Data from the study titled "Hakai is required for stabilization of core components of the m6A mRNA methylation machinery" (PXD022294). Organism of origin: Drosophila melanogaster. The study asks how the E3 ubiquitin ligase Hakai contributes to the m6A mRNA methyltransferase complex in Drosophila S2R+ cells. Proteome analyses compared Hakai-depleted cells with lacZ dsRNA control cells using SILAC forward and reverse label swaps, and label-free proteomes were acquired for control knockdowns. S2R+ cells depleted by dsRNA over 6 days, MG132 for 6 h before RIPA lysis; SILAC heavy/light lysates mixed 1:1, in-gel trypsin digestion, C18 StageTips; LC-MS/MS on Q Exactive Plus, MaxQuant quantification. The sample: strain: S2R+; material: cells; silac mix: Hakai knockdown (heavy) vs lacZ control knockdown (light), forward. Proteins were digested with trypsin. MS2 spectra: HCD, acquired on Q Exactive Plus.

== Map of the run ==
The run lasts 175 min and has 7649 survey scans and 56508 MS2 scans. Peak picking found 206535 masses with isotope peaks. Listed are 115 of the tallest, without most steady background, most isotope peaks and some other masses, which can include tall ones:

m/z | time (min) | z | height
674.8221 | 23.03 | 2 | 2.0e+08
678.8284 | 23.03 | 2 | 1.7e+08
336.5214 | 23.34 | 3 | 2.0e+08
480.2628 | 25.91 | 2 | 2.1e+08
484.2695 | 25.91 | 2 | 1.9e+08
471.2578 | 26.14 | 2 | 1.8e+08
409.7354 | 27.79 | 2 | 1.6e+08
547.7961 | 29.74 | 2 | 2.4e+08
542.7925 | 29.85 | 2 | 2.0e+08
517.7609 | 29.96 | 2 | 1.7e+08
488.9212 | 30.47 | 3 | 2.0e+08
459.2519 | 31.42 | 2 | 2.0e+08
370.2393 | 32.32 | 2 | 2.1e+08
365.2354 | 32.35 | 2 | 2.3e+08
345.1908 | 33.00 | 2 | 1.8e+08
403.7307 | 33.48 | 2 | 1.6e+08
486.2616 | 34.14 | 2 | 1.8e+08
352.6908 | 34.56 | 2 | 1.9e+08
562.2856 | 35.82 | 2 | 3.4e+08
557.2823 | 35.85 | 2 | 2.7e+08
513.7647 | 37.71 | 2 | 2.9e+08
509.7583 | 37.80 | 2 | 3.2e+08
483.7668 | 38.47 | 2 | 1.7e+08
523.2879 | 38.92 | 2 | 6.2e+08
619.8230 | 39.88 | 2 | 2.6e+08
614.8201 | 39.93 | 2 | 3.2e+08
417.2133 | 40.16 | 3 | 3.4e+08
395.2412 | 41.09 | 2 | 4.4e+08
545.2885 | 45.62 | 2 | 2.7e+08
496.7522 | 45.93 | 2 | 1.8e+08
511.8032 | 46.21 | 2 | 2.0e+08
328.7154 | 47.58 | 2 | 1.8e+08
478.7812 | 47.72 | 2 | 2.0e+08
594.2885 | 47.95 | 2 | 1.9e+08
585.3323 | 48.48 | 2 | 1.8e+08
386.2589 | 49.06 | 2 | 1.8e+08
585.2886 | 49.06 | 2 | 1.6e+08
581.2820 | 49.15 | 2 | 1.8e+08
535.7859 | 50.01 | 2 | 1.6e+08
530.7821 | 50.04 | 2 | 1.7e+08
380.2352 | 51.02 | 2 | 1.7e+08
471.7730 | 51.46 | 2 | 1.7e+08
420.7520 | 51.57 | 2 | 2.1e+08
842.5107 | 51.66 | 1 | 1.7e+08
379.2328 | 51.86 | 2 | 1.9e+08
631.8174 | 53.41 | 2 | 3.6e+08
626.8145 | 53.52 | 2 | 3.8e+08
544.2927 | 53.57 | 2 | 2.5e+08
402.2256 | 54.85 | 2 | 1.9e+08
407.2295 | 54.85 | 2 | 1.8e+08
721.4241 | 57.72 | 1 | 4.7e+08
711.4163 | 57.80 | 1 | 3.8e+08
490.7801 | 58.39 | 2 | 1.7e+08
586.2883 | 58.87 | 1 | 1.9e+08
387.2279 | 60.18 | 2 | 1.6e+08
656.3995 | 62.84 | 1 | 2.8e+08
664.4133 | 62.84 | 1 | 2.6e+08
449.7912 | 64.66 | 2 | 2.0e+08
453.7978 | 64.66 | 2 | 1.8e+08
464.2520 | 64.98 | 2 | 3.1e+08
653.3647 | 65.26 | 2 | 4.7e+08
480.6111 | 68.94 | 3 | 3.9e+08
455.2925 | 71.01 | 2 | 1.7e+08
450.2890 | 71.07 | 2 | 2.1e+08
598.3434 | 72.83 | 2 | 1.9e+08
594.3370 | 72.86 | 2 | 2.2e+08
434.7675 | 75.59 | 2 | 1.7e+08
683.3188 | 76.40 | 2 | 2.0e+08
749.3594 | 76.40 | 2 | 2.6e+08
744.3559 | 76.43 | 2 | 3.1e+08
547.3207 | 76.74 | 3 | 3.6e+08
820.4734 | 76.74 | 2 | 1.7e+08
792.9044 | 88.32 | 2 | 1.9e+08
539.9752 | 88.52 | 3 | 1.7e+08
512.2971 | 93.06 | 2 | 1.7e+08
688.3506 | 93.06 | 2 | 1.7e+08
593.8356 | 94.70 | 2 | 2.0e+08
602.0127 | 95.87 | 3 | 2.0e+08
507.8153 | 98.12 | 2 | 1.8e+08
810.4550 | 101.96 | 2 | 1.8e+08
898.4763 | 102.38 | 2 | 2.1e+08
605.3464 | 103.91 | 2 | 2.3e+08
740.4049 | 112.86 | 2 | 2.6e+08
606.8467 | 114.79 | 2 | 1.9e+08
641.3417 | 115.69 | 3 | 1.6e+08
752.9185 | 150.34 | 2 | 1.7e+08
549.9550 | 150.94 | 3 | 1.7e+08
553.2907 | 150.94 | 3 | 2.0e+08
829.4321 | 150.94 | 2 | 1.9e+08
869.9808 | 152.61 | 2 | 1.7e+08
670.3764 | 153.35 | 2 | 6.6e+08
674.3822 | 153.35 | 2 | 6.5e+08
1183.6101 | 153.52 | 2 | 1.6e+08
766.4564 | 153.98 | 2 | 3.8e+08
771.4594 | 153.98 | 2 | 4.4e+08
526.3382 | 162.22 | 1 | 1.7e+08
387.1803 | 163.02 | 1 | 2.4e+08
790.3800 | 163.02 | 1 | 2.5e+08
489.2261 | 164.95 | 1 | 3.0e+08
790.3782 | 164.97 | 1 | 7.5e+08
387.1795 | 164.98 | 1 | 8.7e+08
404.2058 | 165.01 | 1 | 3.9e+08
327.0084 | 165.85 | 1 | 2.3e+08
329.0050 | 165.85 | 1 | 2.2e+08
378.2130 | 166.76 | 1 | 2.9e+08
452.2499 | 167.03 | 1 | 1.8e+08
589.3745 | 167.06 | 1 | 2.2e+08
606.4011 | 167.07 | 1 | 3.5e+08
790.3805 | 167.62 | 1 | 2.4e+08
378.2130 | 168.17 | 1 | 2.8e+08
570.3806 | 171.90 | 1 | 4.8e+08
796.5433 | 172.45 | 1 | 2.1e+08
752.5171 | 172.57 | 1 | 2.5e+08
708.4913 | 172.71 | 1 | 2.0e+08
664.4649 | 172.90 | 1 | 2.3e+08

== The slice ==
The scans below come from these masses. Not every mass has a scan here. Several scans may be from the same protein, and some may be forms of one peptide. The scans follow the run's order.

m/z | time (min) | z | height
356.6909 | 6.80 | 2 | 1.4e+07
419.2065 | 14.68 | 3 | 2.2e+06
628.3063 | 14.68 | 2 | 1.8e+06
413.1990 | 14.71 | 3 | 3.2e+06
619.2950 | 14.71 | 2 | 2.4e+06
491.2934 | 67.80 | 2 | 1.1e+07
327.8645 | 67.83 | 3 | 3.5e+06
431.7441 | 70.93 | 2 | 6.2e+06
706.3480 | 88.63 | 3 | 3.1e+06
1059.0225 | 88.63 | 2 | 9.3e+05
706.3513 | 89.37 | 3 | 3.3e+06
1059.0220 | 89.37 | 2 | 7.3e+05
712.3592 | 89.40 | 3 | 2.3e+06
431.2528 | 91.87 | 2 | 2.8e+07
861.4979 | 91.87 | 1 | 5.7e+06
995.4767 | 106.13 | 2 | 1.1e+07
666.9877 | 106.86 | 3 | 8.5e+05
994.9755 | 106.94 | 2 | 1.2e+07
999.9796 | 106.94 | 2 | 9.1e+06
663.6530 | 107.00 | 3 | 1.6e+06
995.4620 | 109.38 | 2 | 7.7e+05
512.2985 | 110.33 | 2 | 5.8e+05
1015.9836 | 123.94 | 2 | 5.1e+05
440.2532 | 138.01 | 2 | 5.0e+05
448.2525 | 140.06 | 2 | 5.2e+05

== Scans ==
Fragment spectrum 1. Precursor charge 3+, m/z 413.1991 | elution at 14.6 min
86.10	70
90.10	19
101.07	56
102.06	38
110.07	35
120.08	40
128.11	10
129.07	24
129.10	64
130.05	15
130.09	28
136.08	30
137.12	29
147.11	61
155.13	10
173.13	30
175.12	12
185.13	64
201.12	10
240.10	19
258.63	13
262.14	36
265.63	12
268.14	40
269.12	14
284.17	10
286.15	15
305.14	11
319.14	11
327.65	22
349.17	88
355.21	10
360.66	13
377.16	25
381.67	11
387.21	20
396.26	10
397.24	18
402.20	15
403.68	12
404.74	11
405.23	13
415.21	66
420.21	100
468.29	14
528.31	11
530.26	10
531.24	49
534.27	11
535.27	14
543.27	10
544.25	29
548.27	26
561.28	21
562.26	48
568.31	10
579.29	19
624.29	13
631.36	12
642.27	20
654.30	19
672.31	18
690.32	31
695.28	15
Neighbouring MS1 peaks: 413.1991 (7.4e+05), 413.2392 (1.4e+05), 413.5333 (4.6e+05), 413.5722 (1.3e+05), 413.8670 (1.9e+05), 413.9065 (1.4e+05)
Candidate sequences:
1. ERFEQQASDK | 99%
From: Lysine--tRNA ligase (LysRS, Q8SXM8)
Fragment ions:
y4	420.21
y3	349.17
b3-H2O	415.21
y1-H2O	129.10
y1	147.11
imm. Q	101.07
y5-NH3	531.24
b4	562.26
b2-H2O	268.14
imm. F	120.08
a1	102.06
y2	262.14
b5	690.32
b4-H2O	544.25
y1-NH3	130.09
y5	548.27
internal RFEQ	561.28
b5-H2O	672.31
b2	286.15
y4-H2O	402.20
b2-NH3	269.12
y5-H2O(2+)	265.63
a4	534.27
y5-H2O	530.26

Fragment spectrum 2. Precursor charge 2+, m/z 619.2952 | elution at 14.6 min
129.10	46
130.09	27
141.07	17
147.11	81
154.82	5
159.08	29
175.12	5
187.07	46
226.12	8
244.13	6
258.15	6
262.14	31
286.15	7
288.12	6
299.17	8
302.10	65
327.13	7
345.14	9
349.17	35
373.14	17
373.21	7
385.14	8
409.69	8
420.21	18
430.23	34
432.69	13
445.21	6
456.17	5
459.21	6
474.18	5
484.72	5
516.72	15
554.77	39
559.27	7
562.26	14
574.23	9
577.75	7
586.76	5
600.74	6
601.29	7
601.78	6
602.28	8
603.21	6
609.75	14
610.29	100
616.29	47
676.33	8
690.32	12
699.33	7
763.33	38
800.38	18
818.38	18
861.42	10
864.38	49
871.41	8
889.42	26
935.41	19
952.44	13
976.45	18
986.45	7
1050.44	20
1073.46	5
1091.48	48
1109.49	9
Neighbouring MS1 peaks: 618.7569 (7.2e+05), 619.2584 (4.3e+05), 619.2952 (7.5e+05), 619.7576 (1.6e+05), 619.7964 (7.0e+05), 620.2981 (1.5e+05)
The same neutral mass as scan 1, at another charge and at about the same time. Recurring here: scan 1's b2, b4, b5, y1, y2, y3 and y4.
Candidate sequences:
1. ERFEQQASDK | 99%
From: Lysine--tRNA ligase (LysRS, Q8SXM8)
Fragment ions:
parent-H2O(2+)	610.29
y1	147.11
b9	1091.48
y1-H2O	129.10
y9(2+)	554.77
y3	349.17
y2	262.14
internal AS	159.08
y1-NH3	130.09
b7	889.42
y8-NH3	935.41
b6	818.38
y4	420.21
b8	976.45
internal AS-H2O	141.07
b4	562.26
y8	952.44
b5	690.32
a7	861.42
y6	676.33
b7-H2O	871.41
b6(2+)	409.69
b2	286.15
b7(2+)	445.21
y2-H2O	244.13
b9-H2O	1073.46
Apparently also in the isolation window: ADDATM[+15.9949]GEGPEK, 2+, precursor 618.76. Ions: b2 187.07, b3 302.10, b4 373.14, y3 373.21, y4 430.23, b5 474.18, y5 559.27, y6 616.29, y7 763.33, y8 864.38, y10 1050.44

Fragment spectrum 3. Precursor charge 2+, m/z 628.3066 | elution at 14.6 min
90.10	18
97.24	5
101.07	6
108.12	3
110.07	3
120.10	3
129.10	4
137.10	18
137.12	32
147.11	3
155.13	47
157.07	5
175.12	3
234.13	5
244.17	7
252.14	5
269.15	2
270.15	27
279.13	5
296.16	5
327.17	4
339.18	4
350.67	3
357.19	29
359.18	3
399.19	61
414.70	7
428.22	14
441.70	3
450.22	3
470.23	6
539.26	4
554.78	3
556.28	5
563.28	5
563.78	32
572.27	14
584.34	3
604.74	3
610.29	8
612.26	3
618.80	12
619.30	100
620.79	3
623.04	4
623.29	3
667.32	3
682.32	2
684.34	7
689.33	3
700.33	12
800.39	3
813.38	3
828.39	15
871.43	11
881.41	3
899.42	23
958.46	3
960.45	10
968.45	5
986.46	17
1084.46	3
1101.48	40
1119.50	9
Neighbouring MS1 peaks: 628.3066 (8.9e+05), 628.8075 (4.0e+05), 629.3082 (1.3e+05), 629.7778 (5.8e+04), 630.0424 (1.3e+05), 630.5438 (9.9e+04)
Candidate sequences:
1. ER[+10.0083]FEQQASDK[+8.0142] | 99%
From: Lysine--tRNA ligase (LysRS, Q8SXM8)
Fragment ions:
parent-H2O(2+)	619.30
y1	155.13
b9	1101.48
y9(2+)	563.78
y1-H2O	137.12
y3	357.19
y2	270.15
b7	899.42
b8	986.46
b6	828.39
b4	572.27
y4	428.22
b5	700.33
a7	871.43
y8	960.45
b6(2+)	414.70
y6	684.34
imm. Q	101.07
b8-H2O	968.45
y2-H2O	252.14
b2-NH3	279.13
b2	296.16
y5	556.28
y3-H2O	339.18
y5-NH3	539.26
b5(2+)	350.67
y7	813.38
a8	958.46
b9-NH3	1084.46
b7(2+)	450.22
a6	800.39
y6-NH3	667.32
b7-H2O	881.41
y9-H2O(2+)	554.78
b7-NH3(2+)	441.70
b5-H2O	682.32

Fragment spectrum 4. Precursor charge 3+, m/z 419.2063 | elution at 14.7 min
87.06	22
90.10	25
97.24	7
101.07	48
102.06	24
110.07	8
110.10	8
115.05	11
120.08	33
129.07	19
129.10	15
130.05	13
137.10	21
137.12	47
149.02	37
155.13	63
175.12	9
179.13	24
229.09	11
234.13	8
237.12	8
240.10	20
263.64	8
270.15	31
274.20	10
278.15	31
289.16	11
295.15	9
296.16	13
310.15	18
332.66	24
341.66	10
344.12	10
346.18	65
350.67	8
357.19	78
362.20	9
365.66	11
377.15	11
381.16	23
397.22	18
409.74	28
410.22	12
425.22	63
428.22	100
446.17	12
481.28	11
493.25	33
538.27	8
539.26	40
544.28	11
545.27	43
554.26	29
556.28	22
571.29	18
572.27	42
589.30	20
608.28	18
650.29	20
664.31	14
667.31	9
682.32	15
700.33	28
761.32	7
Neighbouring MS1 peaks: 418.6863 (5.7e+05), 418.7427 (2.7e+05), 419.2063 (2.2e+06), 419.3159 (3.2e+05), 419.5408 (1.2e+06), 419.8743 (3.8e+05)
Same neutral mass as scan 3, at another charge and at about the same time. Recurring here: scan 3's b4, b5, b5(2+), y1, y2, y3, y4 and y5.
Candidate sequences:
1. ER[+10.0083]FEQQASDK[+8.0142] | 99%
From: Lysine--tRNA ligase (LysRS, Q8SXM8)
Fragment ions:
y4	428.22
y3	357.19
y1	155.13
b3-H2O	425.22
imm. Q	101.07
y1-H2O	137.12
b4	572.27
y5-NH3	539.26
imm. F	120.08
b2-H2O	278.15
y2	270.15
b4-H2O	554.26
b5	700.33
a1	102.06
y5	556.28
internal R[+10.0083]FEQ	571.29
b5-H2O	682.32
b2	296.16
y4-H2O	410.22
a4	544.28
b5-H2O(2+)	341.66
y6-NH3	667.31
y5-H2O	538.27
b5(2+)	350.67

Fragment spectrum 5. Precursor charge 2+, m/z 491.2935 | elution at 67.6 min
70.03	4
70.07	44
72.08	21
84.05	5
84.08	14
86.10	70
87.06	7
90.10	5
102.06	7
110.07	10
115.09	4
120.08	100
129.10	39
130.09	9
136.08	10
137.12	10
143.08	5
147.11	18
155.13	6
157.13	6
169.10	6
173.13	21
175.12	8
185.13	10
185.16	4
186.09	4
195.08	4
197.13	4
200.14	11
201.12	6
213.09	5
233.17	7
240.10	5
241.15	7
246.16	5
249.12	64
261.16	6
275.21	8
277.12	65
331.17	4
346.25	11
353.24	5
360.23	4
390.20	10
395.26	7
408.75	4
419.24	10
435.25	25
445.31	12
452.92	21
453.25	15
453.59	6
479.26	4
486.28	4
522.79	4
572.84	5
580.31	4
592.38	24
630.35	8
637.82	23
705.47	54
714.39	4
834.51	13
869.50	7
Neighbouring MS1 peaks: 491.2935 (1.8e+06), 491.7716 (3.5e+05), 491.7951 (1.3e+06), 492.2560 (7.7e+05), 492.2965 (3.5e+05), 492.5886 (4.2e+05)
Candidate sequences:
1. FELFVAKK | 99%
From: Lysine--tRNA ligase (LysRS, Q8SXM8)
Fragment ions:
imm. F	120.08
imm. L/I	86.10
b2	277.12
a2	249.12
y6	705.47
y1-H2O	129.10
y5	592.38
imm. V	72.08
y1	147.11
imm. K-NH3	84.08
y7	834.51
y4	445.31
internal AK	200.14
y3	346.25
b3	390.20
y1-NH3	130.09
y2	275.21
internal LF-CO	233.17
imm. E	102.06
internal LF	261.16
y6(2+)	353.24
imm. E-H2O	84.05
y7-H2O(2+)	408.75
internal LFV	360.23

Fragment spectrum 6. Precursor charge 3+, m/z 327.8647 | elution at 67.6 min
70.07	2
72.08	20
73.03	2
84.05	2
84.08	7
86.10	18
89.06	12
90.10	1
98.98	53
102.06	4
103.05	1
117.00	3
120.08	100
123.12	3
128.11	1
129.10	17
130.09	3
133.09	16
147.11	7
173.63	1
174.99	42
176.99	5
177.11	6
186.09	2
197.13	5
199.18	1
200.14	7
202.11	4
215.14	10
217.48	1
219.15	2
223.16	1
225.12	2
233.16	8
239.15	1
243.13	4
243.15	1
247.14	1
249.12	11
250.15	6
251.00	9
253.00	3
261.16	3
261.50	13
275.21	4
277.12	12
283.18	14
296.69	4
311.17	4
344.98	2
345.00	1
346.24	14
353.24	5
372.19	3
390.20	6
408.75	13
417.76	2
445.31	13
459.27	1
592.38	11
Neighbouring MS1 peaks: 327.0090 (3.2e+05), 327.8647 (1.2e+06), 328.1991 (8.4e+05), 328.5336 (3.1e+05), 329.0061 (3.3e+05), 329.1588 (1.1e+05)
The same neutral mass as scan 5, at another charge and at about the same time. Recurring here: that scan's b2, b3, y1, y2, y3, y4, y5 and y6(2+).
Candidate sequences:
1. FELFVAKK | 99%
From: Lysine--tRNA ligase (LysRS, Q8SXM8)
Fragment ions:
imm. F	120.08
imm. V	72.08
imm. L/I	86.10
y1-H2O	129.10
y3	346.24
y4	445.31
y7-H2O(2+)	408.75
b2	277.12
a2	249.12
y5	592.38
internal EL-CO	215.14
internal LF-CO	233.16
y1	147.11
internal AK	200.14
imm. K-NH3	84.08
b3	390.20
y6(2+)	353.24
y2	275.21
y5(2+)	296.69
internal EL	243.13
imm. E	102.06
internal LF	261.16
b3-H2O	372.19
y1-NH3	130.09
internal FV-CO	219.15
y7(2+)	417.76
internal EL-H2O	225.12
imm. E-H2O	84.05
internal FV	247.14
y4(2+)	223.16
y3(2+)	173.63

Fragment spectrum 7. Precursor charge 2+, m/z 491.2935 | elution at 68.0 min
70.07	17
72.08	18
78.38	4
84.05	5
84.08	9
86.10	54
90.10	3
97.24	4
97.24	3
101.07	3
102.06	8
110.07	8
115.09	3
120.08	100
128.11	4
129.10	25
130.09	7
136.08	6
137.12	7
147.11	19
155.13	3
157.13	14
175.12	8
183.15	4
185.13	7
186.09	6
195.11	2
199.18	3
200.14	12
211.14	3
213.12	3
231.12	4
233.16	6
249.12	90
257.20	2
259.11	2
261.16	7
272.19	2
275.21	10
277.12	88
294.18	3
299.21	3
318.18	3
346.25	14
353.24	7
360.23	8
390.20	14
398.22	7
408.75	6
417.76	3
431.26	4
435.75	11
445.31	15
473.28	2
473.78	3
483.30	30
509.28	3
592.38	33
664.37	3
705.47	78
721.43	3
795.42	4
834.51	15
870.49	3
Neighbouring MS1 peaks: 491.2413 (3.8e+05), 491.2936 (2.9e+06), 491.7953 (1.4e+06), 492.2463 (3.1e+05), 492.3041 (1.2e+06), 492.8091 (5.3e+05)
Same precursor as scan 5 and at about the same time. Recurring here: scan 5's y1, y2, y3, y4, y5, y6, y6(2+) and y7.
Candidate sequences:
1. FELFVAKK | 99%
From: Lysine--tRNA ligase (LysRS, Q8SXM8)
Fragment ions:
imm. F	120.08
a2	249.12
b2	277.12
y6	705.47
imm. L/I	86.10
y5	592.38
y1-H2O	129.10
y1	147.11
imm. V	72.08
y4	445.31
y7	834.51
y3	346.25
b3	390.20
internal AK	200.14
y2	275.21
imm. K-NH3	84.08
imm. E	102.06
internal LFV	360.23
internal LF	261.16
y6(2+)	353.24
y1-NH3	130.09
internal LF-CO	233.16
y7-H2O(2+)	408.75
imm. E-H2O	84.05
internal LFVA	431.26
internal VAK	299.21
y7(2+)	417.76
internal FVA	318.18
y2-H2O	257.20
b2-H2O	259.11

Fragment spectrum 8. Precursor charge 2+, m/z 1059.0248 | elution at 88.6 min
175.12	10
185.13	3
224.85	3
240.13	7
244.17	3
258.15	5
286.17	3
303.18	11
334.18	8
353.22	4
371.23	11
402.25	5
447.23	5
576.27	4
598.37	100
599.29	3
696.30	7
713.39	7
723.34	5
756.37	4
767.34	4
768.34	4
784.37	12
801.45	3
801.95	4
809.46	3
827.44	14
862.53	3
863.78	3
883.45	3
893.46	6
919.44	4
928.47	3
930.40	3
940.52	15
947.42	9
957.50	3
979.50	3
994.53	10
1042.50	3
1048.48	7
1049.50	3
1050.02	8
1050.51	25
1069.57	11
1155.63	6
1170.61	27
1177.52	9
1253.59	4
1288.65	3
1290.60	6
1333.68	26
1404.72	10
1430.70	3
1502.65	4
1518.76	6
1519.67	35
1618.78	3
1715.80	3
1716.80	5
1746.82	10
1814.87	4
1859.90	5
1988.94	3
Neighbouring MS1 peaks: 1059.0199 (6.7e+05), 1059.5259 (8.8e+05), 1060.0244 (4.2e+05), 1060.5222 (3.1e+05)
Candidate sequences:
1. KEIC[+125.0477]NAYTELNDPVVQR | 99%
From: Lysine--tRNA ligase (LysRS, Q8SXM8)
Fragment ions:
y5	598.37
b12	1519.67
y10	1170.61
y11	1333.68
parent-NH3(2+)	1050.51
y8	940.52
y7	827.44
b6	784.37
y9	1069.57
y2	303.18
b3	371.23
y1	175.12
y14	1746.82
y12	1404.72
b7	947.42
b9	1177.52
parent-H2O(2+)	1050.02
b5-NH3	696.30
b2-H2O	240.13
b8	1048.48
y6	713.39
b10	1290.60
y13	1518.76
b2	258.15
y15	1859.90
y3	402.25
b14+i	1716.80
b12-NH3	1502.65
b3-H2O	353.22
b6-NH3	767.34
a7	919.44
a6	756.37
b15	1814.87
y16	1988.94
b14	1715.80
b7-NH3	930.40
b4	599.29

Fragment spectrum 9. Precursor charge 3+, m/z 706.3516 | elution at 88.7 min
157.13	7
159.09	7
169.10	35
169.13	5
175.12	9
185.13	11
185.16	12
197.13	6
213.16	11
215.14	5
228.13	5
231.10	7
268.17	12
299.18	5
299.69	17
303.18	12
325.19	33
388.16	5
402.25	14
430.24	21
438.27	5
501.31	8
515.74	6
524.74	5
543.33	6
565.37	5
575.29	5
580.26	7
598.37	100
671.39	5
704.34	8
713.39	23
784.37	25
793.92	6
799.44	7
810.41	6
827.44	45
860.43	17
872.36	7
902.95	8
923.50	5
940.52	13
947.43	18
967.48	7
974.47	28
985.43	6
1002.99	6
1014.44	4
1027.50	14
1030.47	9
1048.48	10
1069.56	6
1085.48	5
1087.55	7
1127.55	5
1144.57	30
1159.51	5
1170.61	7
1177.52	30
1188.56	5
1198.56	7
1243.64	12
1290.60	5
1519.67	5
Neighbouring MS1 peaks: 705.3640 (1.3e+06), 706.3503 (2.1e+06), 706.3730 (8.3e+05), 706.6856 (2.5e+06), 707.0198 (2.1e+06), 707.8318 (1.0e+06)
Same neutral mass as scan 8, in a different charge state and at about the same time. The peaks in common include that scan's y2, y3, y5, y6, y7, y8, y9 and y10.
Candidate sequences:
1. KEIC[+125.0477]NAYTELNDPVVQR | 99%
From: Lysine--tRNA ligase (LysRS, Q8SXM8)
Fragment ions:
y5	598.37
y7	827.44
b9	1177.52
b6	784.37
y6	713.39
b7	947.43
y5(2+)	299.69
y3	402.25
y8	940.52
y2	303.18
b8	1048.48
y1	175.12
b8-H2O	1030.47
y4	501.31
internal TE	231.10
y10	1170.61
b9-H2O(2+)	580.26
y7-NH3	810.41
b8-H2O(2+)	515.74
y9	1069.56
internal PV	197.13
b10	1290.60
b8(2+)	524.74
internal LN	228.13
y8-NH3	923.50
b9-H2O	1159.51
internal PV-CO	169.13
b12	1519.67

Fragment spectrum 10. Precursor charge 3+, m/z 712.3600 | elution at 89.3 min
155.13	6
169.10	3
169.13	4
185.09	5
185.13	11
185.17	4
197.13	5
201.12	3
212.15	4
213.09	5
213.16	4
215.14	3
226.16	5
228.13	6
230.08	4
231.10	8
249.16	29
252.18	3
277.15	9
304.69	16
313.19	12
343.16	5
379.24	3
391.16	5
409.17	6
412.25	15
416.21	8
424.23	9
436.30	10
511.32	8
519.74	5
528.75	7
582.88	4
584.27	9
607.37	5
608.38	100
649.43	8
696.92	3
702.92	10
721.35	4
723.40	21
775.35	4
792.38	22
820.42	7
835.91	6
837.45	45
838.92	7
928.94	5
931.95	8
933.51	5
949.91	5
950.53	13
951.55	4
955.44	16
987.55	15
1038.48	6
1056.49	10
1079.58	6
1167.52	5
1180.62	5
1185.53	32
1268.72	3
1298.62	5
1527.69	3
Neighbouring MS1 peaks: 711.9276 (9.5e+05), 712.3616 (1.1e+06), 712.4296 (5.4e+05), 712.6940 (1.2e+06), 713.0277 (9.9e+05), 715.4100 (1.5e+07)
Candidate sequences:
1. K[+8.0142]EIC[+125.0477]NAYTELNDPVVQR[+10.0083] | 99%
From: Lysine--tRNA ligase (LysRS, Q8SXM8)
Fragment ions:
y5	608.38
y7	837.45
b9	1185.53
b6	792.38
y6	723.40
y5(2+)	304.69
b7	955.44
y3	412.25
y8	950.53
y2	313.19
y1	185.13
b8	1056.49
b9-H2O(2+)	584.27
internal TE	231.10
y4	511.32
b8(2+)	528.75
y7-NH3	820.42
internal LN	228.13
y9	1079.58
b8-H2O	1038.48
y10	1180.62
internal LND	343.16
b10	1298.62
y8-NH3	933.51
internal DP	213.09
internal DP-CO	185.09
b8-H2O(2+)	519.74
b9-H2O	1167.52
internal PV	197.13
internal ND	230.08
internal PV-CO	169.13
b5	721.35
b6-NH3	775.35
b12	1527.69
b3	379.24

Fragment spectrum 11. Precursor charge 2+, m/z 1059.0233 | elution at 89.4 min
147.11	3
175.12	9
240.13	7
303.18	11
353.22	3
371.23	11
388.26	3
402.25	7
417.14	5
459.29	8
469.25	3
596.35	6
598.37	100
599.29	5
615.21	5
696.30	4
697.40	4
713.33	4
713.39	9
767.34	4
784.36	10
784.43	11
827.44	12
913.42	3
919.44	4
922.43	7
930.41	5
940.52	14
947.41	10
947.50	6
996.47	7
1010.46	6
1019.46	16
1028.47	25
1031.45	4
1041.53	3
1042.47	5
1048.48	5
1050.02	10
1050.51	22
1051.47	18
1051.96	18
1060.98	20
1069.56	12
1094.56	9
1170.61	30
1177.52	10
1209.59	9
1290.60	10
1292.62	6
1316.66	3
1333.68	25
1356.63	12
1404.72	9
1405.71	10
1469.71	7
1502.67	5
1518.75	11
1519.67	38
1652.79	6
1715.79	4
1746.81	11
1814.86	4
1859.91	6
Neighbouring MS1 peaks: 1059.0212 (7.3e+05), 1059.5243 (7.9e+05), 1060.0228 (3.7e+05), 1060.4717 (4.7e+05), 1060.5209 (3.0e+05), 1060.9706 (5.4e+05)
Same neutral mass as scan 9, at another charge. Shared peaks include scan 9's y2, y3, y5, y6, y7, y8, y9 and y10.
Candidate sequences:
1. KEIC[+125.0477]NAYTELNDPVVQR | 99%
From: Lysine--tRNA ligase (LysRS, Q8SXM8)
Fragment ions:
y5	598.37
b12	1519.67
y10	1170.61
y11	1333.68
parent-NH3(2+)	1050.51
y8	940.52
y9	1069.56
y7	827.44
y14	1746.81
y13	1518.75
b3	371.23
y2	303.18
y12+i	1405.71
b10	1290.60
b9	1177.52
parent-H2O(2+)	1050.02
b6	784.36
y1	175.12
y6	713.39
y12	1404.72
y3	402.25
b2-H2O	240.13
y15	1859.91
b8	1048.48
b4	599.29
b7-NH3	930.41
b5	713.33
b14	1715.79
b8-NH3	1031.45
b15	1814.86
b5-NH3	696.30
b6-NH3	767.34
b3-H2O	353.22

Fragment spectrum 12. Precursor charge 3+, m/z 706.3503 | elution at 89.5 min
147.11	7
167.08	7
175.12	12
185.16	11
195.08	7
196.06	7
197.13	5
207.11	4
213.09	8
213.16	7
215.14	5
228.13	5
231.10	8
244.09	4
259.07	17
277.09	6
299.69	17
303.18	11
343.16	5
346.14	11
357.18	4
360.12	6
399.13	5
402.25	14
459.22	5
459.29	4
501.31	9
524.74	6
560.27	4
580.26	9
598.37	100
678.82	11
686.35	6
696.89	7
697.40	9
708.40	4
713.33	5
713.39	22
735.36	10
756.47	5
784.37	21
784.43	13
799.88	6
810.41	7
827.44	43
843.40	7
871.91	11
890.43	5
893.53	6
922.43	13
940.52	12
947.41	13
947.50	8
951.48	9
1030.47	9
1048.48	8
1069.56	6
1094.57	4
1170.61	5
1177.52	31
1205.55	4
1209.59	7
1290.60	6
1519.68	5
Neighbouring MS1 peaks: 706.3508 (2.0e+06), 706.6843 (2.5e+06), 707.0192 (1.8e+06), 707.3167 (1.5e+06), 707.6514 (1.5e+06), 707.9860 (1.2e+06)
The same neutral mass as scan 11, in a different charge state and at about the same time. The peaks in common include scan 11's y2, y3, y5, y6, y7, y8, y9 and y10.
Candidate sequences:
1. KEIC[+125.0477]NAYTELNDPVVQR | 99%
From: Lysine--tRNA ligase (LysRS, Q8SXM8)
Fragment ions:
y5	598.37
y7	827.44
b9	1177.52
y6	713.39
b6	784.37
y5(2+)	299.69
y3	402.25
y1	175.12
y8	940.52
y2	303.18
b8-H2O	1030.47
y4	501.31
b9-H2O(2+)	580.26
b8	1048.48
internal TE	231.10
internal DP	213.09
y7-NH3	810.41
b8(2+)	524.74
b10	1290.60
y9	1069.56
internal PV	197.13
y10	1170.61
internal LND	343.16
internal LN	228.13
b12	1519.68
b5	713.33
internal ELN	357.18
Apparently also in the isolation window: EM[+15.9949]TGSELM[+15.9949]DFYSTHAQLK, 3+, precursor 707.32. Ions: y1 147.11, b2 277.09, y4 459.29, y6 697.40, y7 784.43, y8 947.50, y9 1094.57, y10 1209.59

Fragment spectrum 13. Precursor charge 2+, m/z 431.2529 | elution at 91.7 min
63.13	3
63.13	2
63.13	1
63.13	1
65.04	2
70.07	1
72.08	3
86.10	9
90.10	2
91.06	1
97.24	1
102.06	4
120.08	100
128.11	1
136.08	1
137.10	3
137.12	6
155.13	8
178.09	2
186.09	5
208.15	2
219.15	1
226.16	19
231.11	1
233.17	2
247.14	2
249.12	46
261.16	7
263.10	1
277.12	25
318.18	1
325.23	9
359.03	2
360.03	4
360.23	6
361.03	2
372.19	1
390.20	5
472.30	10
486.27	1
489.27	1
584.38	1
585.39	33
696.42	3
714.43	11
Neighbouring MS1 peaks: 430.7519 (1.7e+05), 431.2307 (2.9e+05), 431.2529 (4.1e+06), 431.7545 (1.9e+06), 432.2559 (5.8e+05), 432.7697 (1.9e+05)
Against scan 6, this peptide measures about 120.08 Da lighter. The peaks in common include that scan's b2 and b3. Moved by the same mass: that scan's y2 to 155.13 (y1 here), y3 to 226.16 (y2 here), y4 to 325.23 (y3 here), y5 to 472.30 (y4 here).
Candidate sequences:
1. FELFVAK[+8.0142] | 99%
From: Lysine--tRNA ligase (LysRS, Q8SXM8)
Fragment ions:
imm. F	120.08
a2	249.12
y5	585.39
b2	277.12
y2	226.16
y6	714.43
y4	472.30
y3	325.23
imm. L/I	86.10
y1	155.13
internal LF	261.16
internal LFV	360.23
y1-H2O	137.12
b3	390.20
imm. E	102.06
y6-H2O	696.42
imm. V	72.08
y2-H2O	208.15
internal LF-CO	233.17
internal FV	247.14
b3-H2O	372.19
internal FV-CO	219.15
internal ELFV	489.27
internal FVA	318.18

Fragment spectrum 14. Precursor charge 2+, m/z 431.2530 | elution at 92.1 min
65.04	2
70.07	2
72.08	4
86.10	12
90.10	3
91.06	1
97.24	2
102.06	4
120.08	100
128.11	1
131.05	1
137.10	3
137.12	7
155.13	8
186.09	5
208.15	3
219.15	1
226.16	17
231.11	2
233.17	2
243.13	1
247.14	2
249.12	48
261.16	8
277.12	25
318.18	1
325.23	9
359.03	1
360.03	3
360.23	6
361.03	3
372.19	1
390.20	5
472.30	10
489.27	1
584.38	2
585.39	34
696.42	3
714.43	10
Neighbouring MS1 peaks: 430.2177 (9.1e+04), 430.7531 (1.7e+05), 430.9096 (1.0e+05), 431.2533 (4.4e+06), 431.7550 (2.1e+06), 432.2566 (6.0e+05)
Same precursor as scan 13 and at about the same time. Shared peaks include scan 13's b2, b3, y1, y2, y3, y4, y5 and y6.
Candidate sequences:
1. FELFVAK[+8.0142] | 99%
From: Lysine--tRNA ligase (LysRS, Q8SXM8)
Fragment ions:
imm. F	120.08
a2	249.12
y5	585.39
b2	277.12
y2	226.16
imm. L/I	86.10
y4	472.30
y6	714.43
y3	325.23
internal LF	261.16
y1	155.13
y1-H2O	137.12
internal LFV	360.23
b3	390.20
imm. E	102.06
imm. V	72.08
y6-H2O	696.42
y2-H2O	208.15
internal LF-CO	233.17
internal FV	247.14
internal FVA	318.18
b3-H2O	372.19
internal FV-CO	219.15
internal EL	243.13
internal ELFV	489.27

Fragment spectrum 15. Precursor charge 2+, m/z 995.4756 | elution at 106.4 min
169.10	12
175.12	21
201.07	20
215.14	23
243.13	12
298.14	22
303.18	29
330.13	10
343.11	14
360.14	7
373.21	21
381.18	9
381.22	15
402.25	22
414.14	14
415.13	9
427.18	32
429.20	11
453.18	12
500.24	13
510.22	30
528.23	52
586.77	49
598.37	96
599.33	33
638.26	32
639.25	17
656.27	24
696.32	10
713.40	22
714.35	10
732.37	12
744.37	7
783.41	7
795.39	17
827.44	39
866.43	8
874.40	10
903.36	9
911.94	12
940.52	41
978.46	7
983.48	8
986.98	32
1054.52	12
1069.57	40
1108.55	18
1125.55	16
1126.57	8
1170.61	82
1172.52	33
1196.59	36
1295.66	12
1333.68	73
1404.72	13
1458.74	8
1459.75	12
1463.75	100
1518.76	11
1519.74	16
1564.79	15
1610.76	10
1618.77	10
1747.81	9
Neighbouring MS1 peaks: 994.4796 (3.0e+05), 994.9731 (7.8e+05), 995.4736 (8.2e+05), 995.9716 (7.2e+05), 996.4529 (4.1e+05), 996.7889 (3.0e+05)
Candidate sequences:
1. EIC[+125.0477]NAYTELNDPVVQR picked at isotope +1 | 99%
From: Lysine--tRNA ligase (LysRS, Q8SXM8)
Fragment ions:
y5	598.37
y10	1170.61
y11	1333.68
y8	940.52
y9	1069.57
y7	827.44
b5-H2O	638.26
y2	303.18
b5	656.27
a2	215.14
y3	402.25
y6	713.40
y1	175.12
b5-NH3	639.25
internal C[+125.0477]NA	414.14
internal C[+125.0477]N	343.11
y12	1404.72
b3-H2O	453.18
b2	243.13
y13	1518.76
b7-NH3	903.36

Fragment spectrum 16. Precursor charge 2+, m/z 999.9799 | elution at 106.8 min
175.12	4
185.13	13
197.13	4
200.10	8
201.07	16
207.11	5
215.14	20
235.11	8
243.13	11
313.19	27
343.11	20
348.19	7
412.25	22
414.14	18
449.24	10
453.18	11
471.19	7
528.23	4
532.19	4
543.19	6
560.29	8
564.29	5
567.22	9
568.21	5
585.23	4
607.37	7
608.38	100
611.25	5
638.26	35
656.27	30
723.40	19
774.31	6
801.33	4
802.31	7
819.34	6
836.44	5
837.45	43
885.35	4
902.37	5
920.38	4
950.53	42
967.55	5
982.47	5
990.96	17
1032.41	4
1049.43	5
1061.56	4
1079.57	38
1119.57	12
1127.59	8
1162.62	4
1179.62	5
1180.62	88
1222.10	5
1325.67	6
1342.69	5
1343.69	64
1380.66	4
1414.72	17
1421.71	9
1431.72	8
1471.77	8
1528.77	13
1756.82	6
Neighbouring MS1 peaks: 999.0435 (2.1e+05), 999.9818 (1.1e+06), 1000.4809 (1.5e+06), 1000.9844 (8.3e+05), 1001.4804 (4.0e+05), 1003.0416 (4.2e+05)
Against scan 10, this peptide measures about 136.11 Da lighter. Shared peaks include that scan's y2, y3, y5, y6, y7, y8, y9 and y10. Moved by the same mass: scan 10's b3 to 243.13 (b2 here), b5 to 585.23 (b4 here), b6 to 656.27 (b5 here), b7 to 819.34 (b6 here), b8 to 920.38 (b7 here).
Candidate sequences:
1. EIC[+125.0477]NAYTELNDPVVQR[+10.0083] | 99%
From: Lysine--tRNA ligase (LysRS, Q8SXM8)
Fragment ions:
y5	608.38
y10	1180.62
y11	1343.69
y7	837.45
y8	950.53
y9	1079.57
b5-H2O	638.26
b5	656.27
y2	313.19
y3	412.25
a2	215.14
internal C[+125.0477]N	343.11
y6	723.40
internal C[+125.0477]NA	414.14
y12	1414.72
y13	1528.77
y1	185.13
b3-H2O	453.18
b2	243.13
b4-H2O	567.22
internal AY	235.11
b3	471.19
b6-NH3	802.31
y14	1756.82
b6	819.34
y11-H2O	1325.67
internal AY-CO	207.11
b7-H2O	902.37
b4-NH3	568.21
b8	1049.43
y9-H2O	1061.56
b4	585.23
internal PV	197.13
b7	920.38
b6-H2O	801.33
y10-H2O	1162.62

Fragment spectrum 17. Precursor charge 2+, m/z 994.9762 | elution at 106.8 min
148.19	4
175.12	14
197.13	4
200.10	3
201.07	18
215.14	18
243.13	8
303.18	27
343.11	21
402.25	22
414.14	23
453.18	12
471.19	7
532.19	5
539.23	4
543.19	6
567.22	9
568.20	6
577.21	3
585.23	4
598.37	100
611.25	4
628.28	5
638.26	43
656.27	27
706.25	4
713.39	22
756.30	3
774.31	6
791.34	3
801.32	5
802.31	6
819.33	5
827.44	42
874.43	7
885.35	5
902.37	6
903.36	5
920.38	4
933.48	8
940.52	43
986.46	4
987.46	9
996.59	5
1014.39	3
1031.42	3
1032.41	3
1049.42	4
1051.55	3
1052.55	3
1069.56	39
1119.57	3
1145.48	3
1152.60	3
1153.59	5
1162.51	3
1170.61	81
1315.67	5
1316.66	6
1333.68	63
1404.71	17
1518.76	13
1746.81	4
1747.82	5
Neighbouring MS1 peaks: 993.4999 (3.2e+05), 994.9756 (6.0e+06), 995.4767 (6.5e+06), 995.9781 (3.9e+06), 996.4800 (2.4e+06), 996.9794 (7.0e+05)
Compared with scan 16, the neutral mass is about 10.01 Da lighter. Shared peaks include that scan's b2, b3, b4, b5, b6, b7 and b8. Shifted by that mass: that scan's y1 to 175.12, y2 to 303.18, y3 to 402.25, y5 to 598.37, y6 to 713.39.
Candidate sequences:
1. EIC[+125.0477]NAYTELNDPVVQR | 99%
From: Lysine--tRNA ligase (LysRS, Q8SXM8)
Fragment ions:
y5	598.37
y10	1170.61
y11	1333.68
b5-H2O	638.26
y8	940.52
y7	827.44
y9	1069.56
y2	303.18
b5	656.27
internal C[+125.0477]NA	414.14
y6	713.39
y3	402.25
internal C[+125.0477]N	343.11
a2	215.14
y12	1404.71
y1	175.12
y13	1518.76
b3-H2O	453.18
b4-H2O	567.22
b2	243.13
b3	471.19
b4-NH3	568.20
y11-NH3	1316.66
b6-NH3	802.31
b7-H2O	902.37
b6	819.33
y14+i	1747.82
a5	628.28
y10-NH3	1153.59
b6-H2O	801.32
y11-H2O	1315.67
y14	1746.81
b7	920.38
internal PV	197.13
parent-NH3(2+)	986.46
b8	1049.42
b4	585.23
b8-NH3	1032.41
b8-H2O	1031.42
y10-H2O	1152.60
internal C[+125.0477]NAY	577.21
a6	791.34
y9-NH3	1052.55
b9-NH3	1145.48
y9-H2O	1051.55
b9	1162.51

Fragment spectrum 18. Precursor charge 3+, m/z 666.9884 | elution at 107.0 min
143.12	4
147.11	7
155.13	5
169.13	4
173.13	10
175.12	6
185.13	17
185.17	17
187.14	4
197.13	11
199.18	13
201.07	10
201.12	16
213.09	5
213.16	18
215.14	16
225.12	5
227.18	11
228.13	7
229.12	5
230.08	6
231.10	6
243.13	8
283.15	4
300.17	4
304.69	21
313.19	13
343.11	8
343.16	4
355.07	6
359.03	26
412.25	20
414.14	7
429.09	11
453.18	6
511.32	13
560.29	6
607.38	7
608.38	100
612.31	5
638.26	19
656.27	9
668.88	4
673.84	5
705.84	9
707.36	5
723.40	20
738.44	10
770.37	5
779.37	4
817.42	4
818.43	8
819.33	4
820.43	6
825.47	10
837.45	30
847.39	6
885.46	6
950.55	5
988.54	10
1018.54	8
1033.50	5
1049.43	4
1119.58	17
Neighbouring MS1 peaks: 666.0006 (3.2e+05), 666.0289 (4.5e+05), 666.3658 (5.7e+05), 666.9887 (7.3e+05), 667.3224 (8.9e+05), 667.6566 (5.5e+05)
The same neutral mass as scan 16, at another charge and at about the same time. The peaks in common include that scan's b6, b8, y1, y2, y3, y5, y6 and y7.
Candidate sequences:
1. EIC[+125.0477]NAYTELNDPVVQR[+10.0083] | 99%
From: Lysine--tRNA ligase (LysRS, Q8SXM8)
Fragment ions:
y5	608.38
y7	837.45
y5(2+)	304.69
y6	723.40
y3	412.25
b5-H2O	638.26
y1	185.13
a2	215.14
y2	313.19
y4	511.32
internal PV	197.13
b5	656.27
internal C[+125.0477]N	343.11
b2	243.13
internal LN	228.13
internal C[+125.0477]NA	414.14
internal TE	231.10
b3-H2O	453.18
y7-NH3	820.43
internal ND	230.08
b2-H2O	225.12
internal DP	213.09
internal PV-CO	169.13
internal LND	343.16
b6	819.33
b8	1049.43

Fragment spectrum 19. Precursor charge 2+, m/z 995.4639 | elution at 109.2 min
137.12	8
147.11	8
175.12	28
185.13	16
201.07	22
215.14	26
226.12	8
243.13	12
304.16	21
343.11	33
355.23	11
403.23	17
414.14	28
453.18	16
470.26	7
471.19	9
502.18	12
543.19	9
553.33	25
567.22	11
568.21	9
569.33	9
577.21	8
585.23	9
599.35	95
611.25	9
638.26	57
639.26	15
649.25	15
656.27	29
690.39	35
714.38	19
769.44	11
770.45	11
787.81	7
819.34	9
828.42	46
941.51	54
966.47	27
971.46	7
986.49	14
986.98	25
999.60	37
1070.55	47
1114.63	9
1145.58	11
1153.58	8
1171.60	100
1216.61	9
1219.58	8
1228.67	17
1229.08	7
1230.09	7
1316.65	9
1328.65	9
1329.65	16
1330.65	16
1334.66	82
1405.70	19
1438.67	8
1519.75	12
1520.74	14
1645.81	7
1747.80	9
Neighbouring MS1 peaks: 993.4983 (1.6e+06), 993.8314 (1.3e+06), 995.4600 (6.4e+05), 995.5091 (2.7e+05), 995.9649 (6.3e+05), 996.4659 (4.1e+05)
Compared with scan 17, this peptide measures about 0.98 Da heavier. The peaks in common include that scan's b2, b3, b4, b5, b6 and y1. Shifted by that mass: that scan's y2 to 304.16, y3 to 403.23, y5 to 599.35, y6 to 714.38, y7 to 828.42.
Candidate sequences:
1. EIC[+125.0477]NAYTELNDPVVQ[+0.9840]R | 99%
From: Lysine--tRNA ligase (LysRS, Q8SXM8)
Fragment ions:
y10	1171.60
y5	599.35
y11	1334.66
b5-H2O	638.26
y8	941.51
y9	1070.55
y7	828.42
internal C[+125.0477]N	343.11
b5	656.27
internal C[+125.0477]NA	414.14
y1	175.12
a2	215.14
y2	304.16
y6	714.38
y12	1405.70
y3	403.23
b3-H2O	453.18
y13+i	1520.74
y13	1519.75
b2	243.13
b4-H2O	567.22
y11-H2O	1316.65
y14	1747.80
b4-NH3	568.21
b4	585.23
b6	819.34
b3	471.19
internal C[+125.0477]NAY	577.21
y10-H2O	1153.58

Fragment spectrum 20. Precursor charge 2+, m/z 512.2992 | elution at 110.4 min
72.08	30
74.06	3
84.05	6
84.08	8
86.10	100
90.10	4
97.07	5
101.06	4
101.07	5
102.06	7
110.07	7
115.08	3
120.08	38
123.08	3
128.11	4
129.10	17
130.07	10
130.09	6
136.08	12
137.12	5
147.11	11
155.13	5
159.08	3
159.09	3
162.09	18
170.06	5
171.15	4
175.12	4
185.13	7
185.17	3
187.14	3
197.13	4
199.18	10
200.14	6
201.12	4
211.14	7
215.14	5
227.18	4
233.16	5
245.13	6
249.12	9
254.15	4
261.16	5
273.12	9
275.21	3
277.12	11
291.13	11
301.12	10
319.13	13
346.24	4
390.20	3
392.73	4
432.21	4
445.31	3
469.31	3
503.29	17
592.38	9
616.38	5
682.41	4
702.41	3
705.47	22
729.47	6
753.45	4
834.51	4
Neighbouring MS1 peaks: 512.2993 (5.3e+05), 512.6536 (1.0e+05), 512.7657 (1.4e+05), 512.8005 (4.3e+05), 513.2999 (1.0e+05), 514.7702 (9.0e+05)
Relative to scan 5, this peptide measures about 42.01 Da heavier. The peaks in common include that scan's y1, y2, y3, y4, y5, y6 and y7. Shifted by that mass: scan 5's b2 to 319.13, b3 to 432.21.
Candidate sequences:
1. [+42.0106]-FELFVAKK | 85%
2. something unlisted | 15%
From: Lysine--tRNA ligase (LysRS, Q8SXM8)
Fragment ions:
imm. L/I	86.10
imm. F	120.08
imm. V	72.08
y6	705.47
a1	162.09
y1-H2O	129.10
parent-H2O(2+)	503.29
b2	319.13
y1	147.11
a2	291.13
b2-H2O	301.12
y5	592.38
imm. K-NH3	84.08
imm. E	102.06
y1-NH3	130.09
internal AK	200.14
imm. E-H2O	84.05
internal LF-CO	233.16
internal LF	261.16
b3	432.21
y7	834.51
y3	346.24
internal ELF	390.20
y4	445.31
y2	275.21

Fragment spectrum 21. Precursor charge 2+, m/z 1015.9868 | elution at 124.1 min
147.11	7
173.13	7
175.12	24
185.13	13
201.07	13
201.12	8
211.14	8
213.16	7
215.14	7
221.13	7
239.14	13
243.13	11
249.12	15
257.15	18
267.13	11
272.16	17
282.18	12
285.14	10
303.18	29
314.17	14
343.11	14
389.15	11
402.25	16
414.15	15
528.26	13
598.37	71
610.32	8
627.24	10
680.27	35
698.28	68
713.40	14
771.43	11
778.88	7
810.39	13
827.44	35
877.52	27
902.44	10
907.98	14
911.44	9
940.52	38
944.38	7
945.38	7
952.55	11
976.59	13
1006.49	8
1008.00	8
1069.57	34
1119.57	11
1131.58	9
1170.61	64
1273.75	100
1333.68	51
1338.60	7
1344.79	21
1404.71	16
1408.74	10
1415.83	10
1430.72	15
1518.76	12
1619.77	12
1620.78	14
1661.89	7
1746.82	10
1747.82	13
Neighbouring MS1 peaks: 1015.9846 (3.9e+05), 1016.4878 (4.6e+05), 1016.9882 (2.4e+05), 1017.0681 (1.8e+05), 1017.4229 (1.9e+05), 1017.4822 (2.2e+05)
Compared with scan 17, this peptide measures about 42.02 Da heavier. Shared peaks include that scan's y7, y8, y9, y10, y11, y12, y13 and y14. Moved by the same mass: that scan's b4 to 627.24, b5 to 698.28.
Candidate sequences:
1. [+42.0106]-EIC[+125.0477]NAYTELNDPVVQR | 85%
2. something unlisted | 15%
From: Lysine--tRNA ligase (LysRS, Q8SXM8)
Fragment ions:
y5	598.37
b5	698.28
y10	1170.61
y11	1333.68
y8	940.52
b5-H2O	680.27
y7	827.44
y9	1069.57
y2	303.18
y1	175.12
a2	257.15
y3	402.25
y12	1404.71
internal C[+125.0477]NA	414.15
y6	713.40
internal C[+125.0477]N	343.11
y14+i	1747.82
y13	1518.76
internal EL	243.13
b2-H2O	267.13
b4	627.24
b2	285.14
y14	1746.82
b7-H2O+i	945.38
b7-H2O	944.38
internal EL-CO	215.14

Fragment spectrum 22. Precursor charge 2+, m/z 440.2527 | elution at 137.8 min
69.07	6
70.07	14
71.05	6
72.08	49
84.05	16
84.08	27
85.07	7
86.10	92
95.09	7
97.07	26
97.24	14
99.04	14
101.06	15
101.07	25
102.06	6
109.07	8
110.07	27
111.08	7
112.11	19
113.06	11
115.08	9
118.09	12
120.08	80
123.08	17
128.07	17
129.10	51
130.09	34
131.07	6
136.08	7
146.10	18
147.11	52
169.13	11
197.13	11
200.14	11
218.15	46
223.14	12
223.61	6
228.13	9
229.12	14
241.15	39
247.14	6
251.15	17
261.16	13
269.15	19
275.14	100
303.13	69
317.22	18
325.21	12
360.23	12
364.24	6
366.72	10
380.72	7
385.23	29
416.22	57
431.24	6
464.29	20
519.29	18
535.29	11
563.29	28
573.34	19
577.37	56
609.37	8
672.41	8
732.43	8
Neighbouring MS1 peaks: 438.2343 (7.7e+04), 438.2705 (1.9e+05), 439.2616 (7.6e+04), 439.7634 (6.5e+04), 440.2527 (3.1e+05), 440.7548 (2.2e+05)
Candidate sequences: unknown

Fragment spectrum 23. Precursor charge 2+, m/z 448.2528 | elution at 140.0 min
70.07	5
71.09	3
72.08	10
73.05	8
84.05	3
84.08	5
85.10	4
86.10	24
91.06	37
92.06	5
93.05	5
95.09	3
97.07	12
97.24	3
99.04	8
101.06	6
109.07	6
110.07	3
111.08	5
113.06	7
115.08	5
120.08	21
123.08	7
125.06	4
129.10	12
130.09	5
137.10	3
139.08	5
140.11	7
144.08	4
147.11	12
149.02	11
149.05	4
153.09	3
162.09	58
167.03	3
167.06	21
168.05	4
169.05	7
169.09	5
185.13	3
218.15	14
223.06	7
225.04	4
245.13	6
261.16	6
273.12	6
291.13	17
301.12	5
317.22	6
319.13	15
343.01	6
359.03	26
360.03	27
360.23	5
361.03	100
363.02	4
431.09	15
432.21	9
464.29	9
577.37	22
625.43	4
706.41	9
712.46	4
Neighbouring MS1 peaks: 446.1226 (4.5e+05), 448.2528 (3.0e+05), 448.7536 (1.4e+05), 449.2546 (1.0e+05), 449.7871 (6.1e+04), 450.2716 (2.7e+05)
Relative to scan 20, the neutral mass is about 128.09 Da lighter. The peaks in common include scan 20's b2, b3 and y1. Moved by the same mass: scan 20's y3 to 218.15 (y2 here), y4 to 317.22 (y3 here), y5 to 464.29 (y4 here), y6 to 577.37 (y5 here), y7 to 706.41 (y6 here).
Candidate sequences:
1. [+42.0106]-FELFVAK | 85%
2. something unlisted | 15%
From: Lysine--tRNA ligase (LysRS, Q8SXM8)
Fragment ions:
a1	162.09
imm. L/I	86.10
y5	577.37
imm. F	120.08
a2	291.13
b2	319.13
y2	218.15
y1-H2O	129.10
y1	147.11
imm. V	72.08
y6	706.41
y4	464.29
b3	432.21
y3	317.22
imm. K-NH3	84.08
y1-NH3	130.09
internal LFV	360.23
b2-H2O	301.12
imm. E-H2O	84.05

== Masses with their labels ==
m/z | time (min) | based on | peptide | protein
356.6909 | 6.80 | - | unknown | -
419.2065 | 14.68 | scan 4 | ER[+10.0083]FEQQASDK[+8.0142] | LysRS
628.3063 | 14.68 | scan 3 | ER[+10.0083]FEQQASDK[+8.0142] | LysRS
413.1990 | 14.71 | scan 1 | ERFEQQASDK | LysRS
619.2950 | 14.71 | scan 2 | ERFEQQASDK | LysRS
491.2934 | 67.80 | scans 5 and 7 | FELFVAKK | LysRS
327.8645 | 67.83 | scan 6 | FELFVAKK | LysRS
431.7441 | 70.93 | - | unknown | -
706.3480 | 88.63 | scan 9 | KEIC[+125.0477]NAYTELNDPVVQR | LysRS
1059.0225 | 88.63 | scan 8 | KEIC[+125.0477]NAYTELNDPVVQR | LysRS
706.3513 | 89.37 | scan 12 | KEIC[+125.0477]NAYTELNDPVVQR | LysRS
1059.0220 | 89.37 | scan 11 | KEIC[+125.0477]NAYTELNDPVVQR | LysRS
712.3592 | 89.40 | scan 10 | K[+8.0142]EIC[+125.0477]NAYTELNDPVVQR[+10.0083] | LysRS
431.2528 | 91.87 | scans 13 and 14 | FELFVAK[+8.0142] | LysRS
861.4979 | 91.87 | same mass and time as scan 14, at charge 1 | FELFVAK[+8.0142] | LysRS
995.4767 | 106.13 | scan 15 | EIC[+125.0477]NAYTELNDPVVQR picked at isotope +1 | LysRS
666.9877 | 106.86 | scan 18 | EIC[+125.0477]NAYTELNDPVVQR[+10.0083] | LysRS
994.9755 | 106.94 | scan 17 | EIC[+125.0477]NAYTELNDPVVQR | LysRS
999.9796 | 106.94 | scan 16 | EIC[+125.0477]NAYTELNDPVVQR[+10.0083] | LysRS
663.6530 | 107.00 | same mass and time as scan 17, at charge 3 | EIC[+125.0477]NAYTELNDPVVQR | LysRS
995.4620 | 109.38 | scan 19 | EIC[+125.0477]NAYTELNDPVVQ[+0.9840]R | LysRS
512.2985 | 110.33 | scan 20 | [+42.0106]-FELFVAKK | LysRS
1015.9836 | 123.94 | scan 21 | [+42.0106]-EIC[+125.0477]NAYTELNDPVVQR | LysRS
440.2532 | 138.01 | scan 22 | unknown | -
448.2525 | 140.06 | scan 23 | [+42.0106]-FELFVAK | LysRS

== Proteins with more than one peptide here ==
- Scans 1, 2, 3, 4, 5, 6, 7, 8, 9, 10, 11, 12, 13, 14, 15, 16, 17, 18, 19, 20, 21 and 23: 5 peptides of Lysine--tRNA ligase (LysRS, Q8SXM8). These scans cover residues 469-502 of its 574 residues.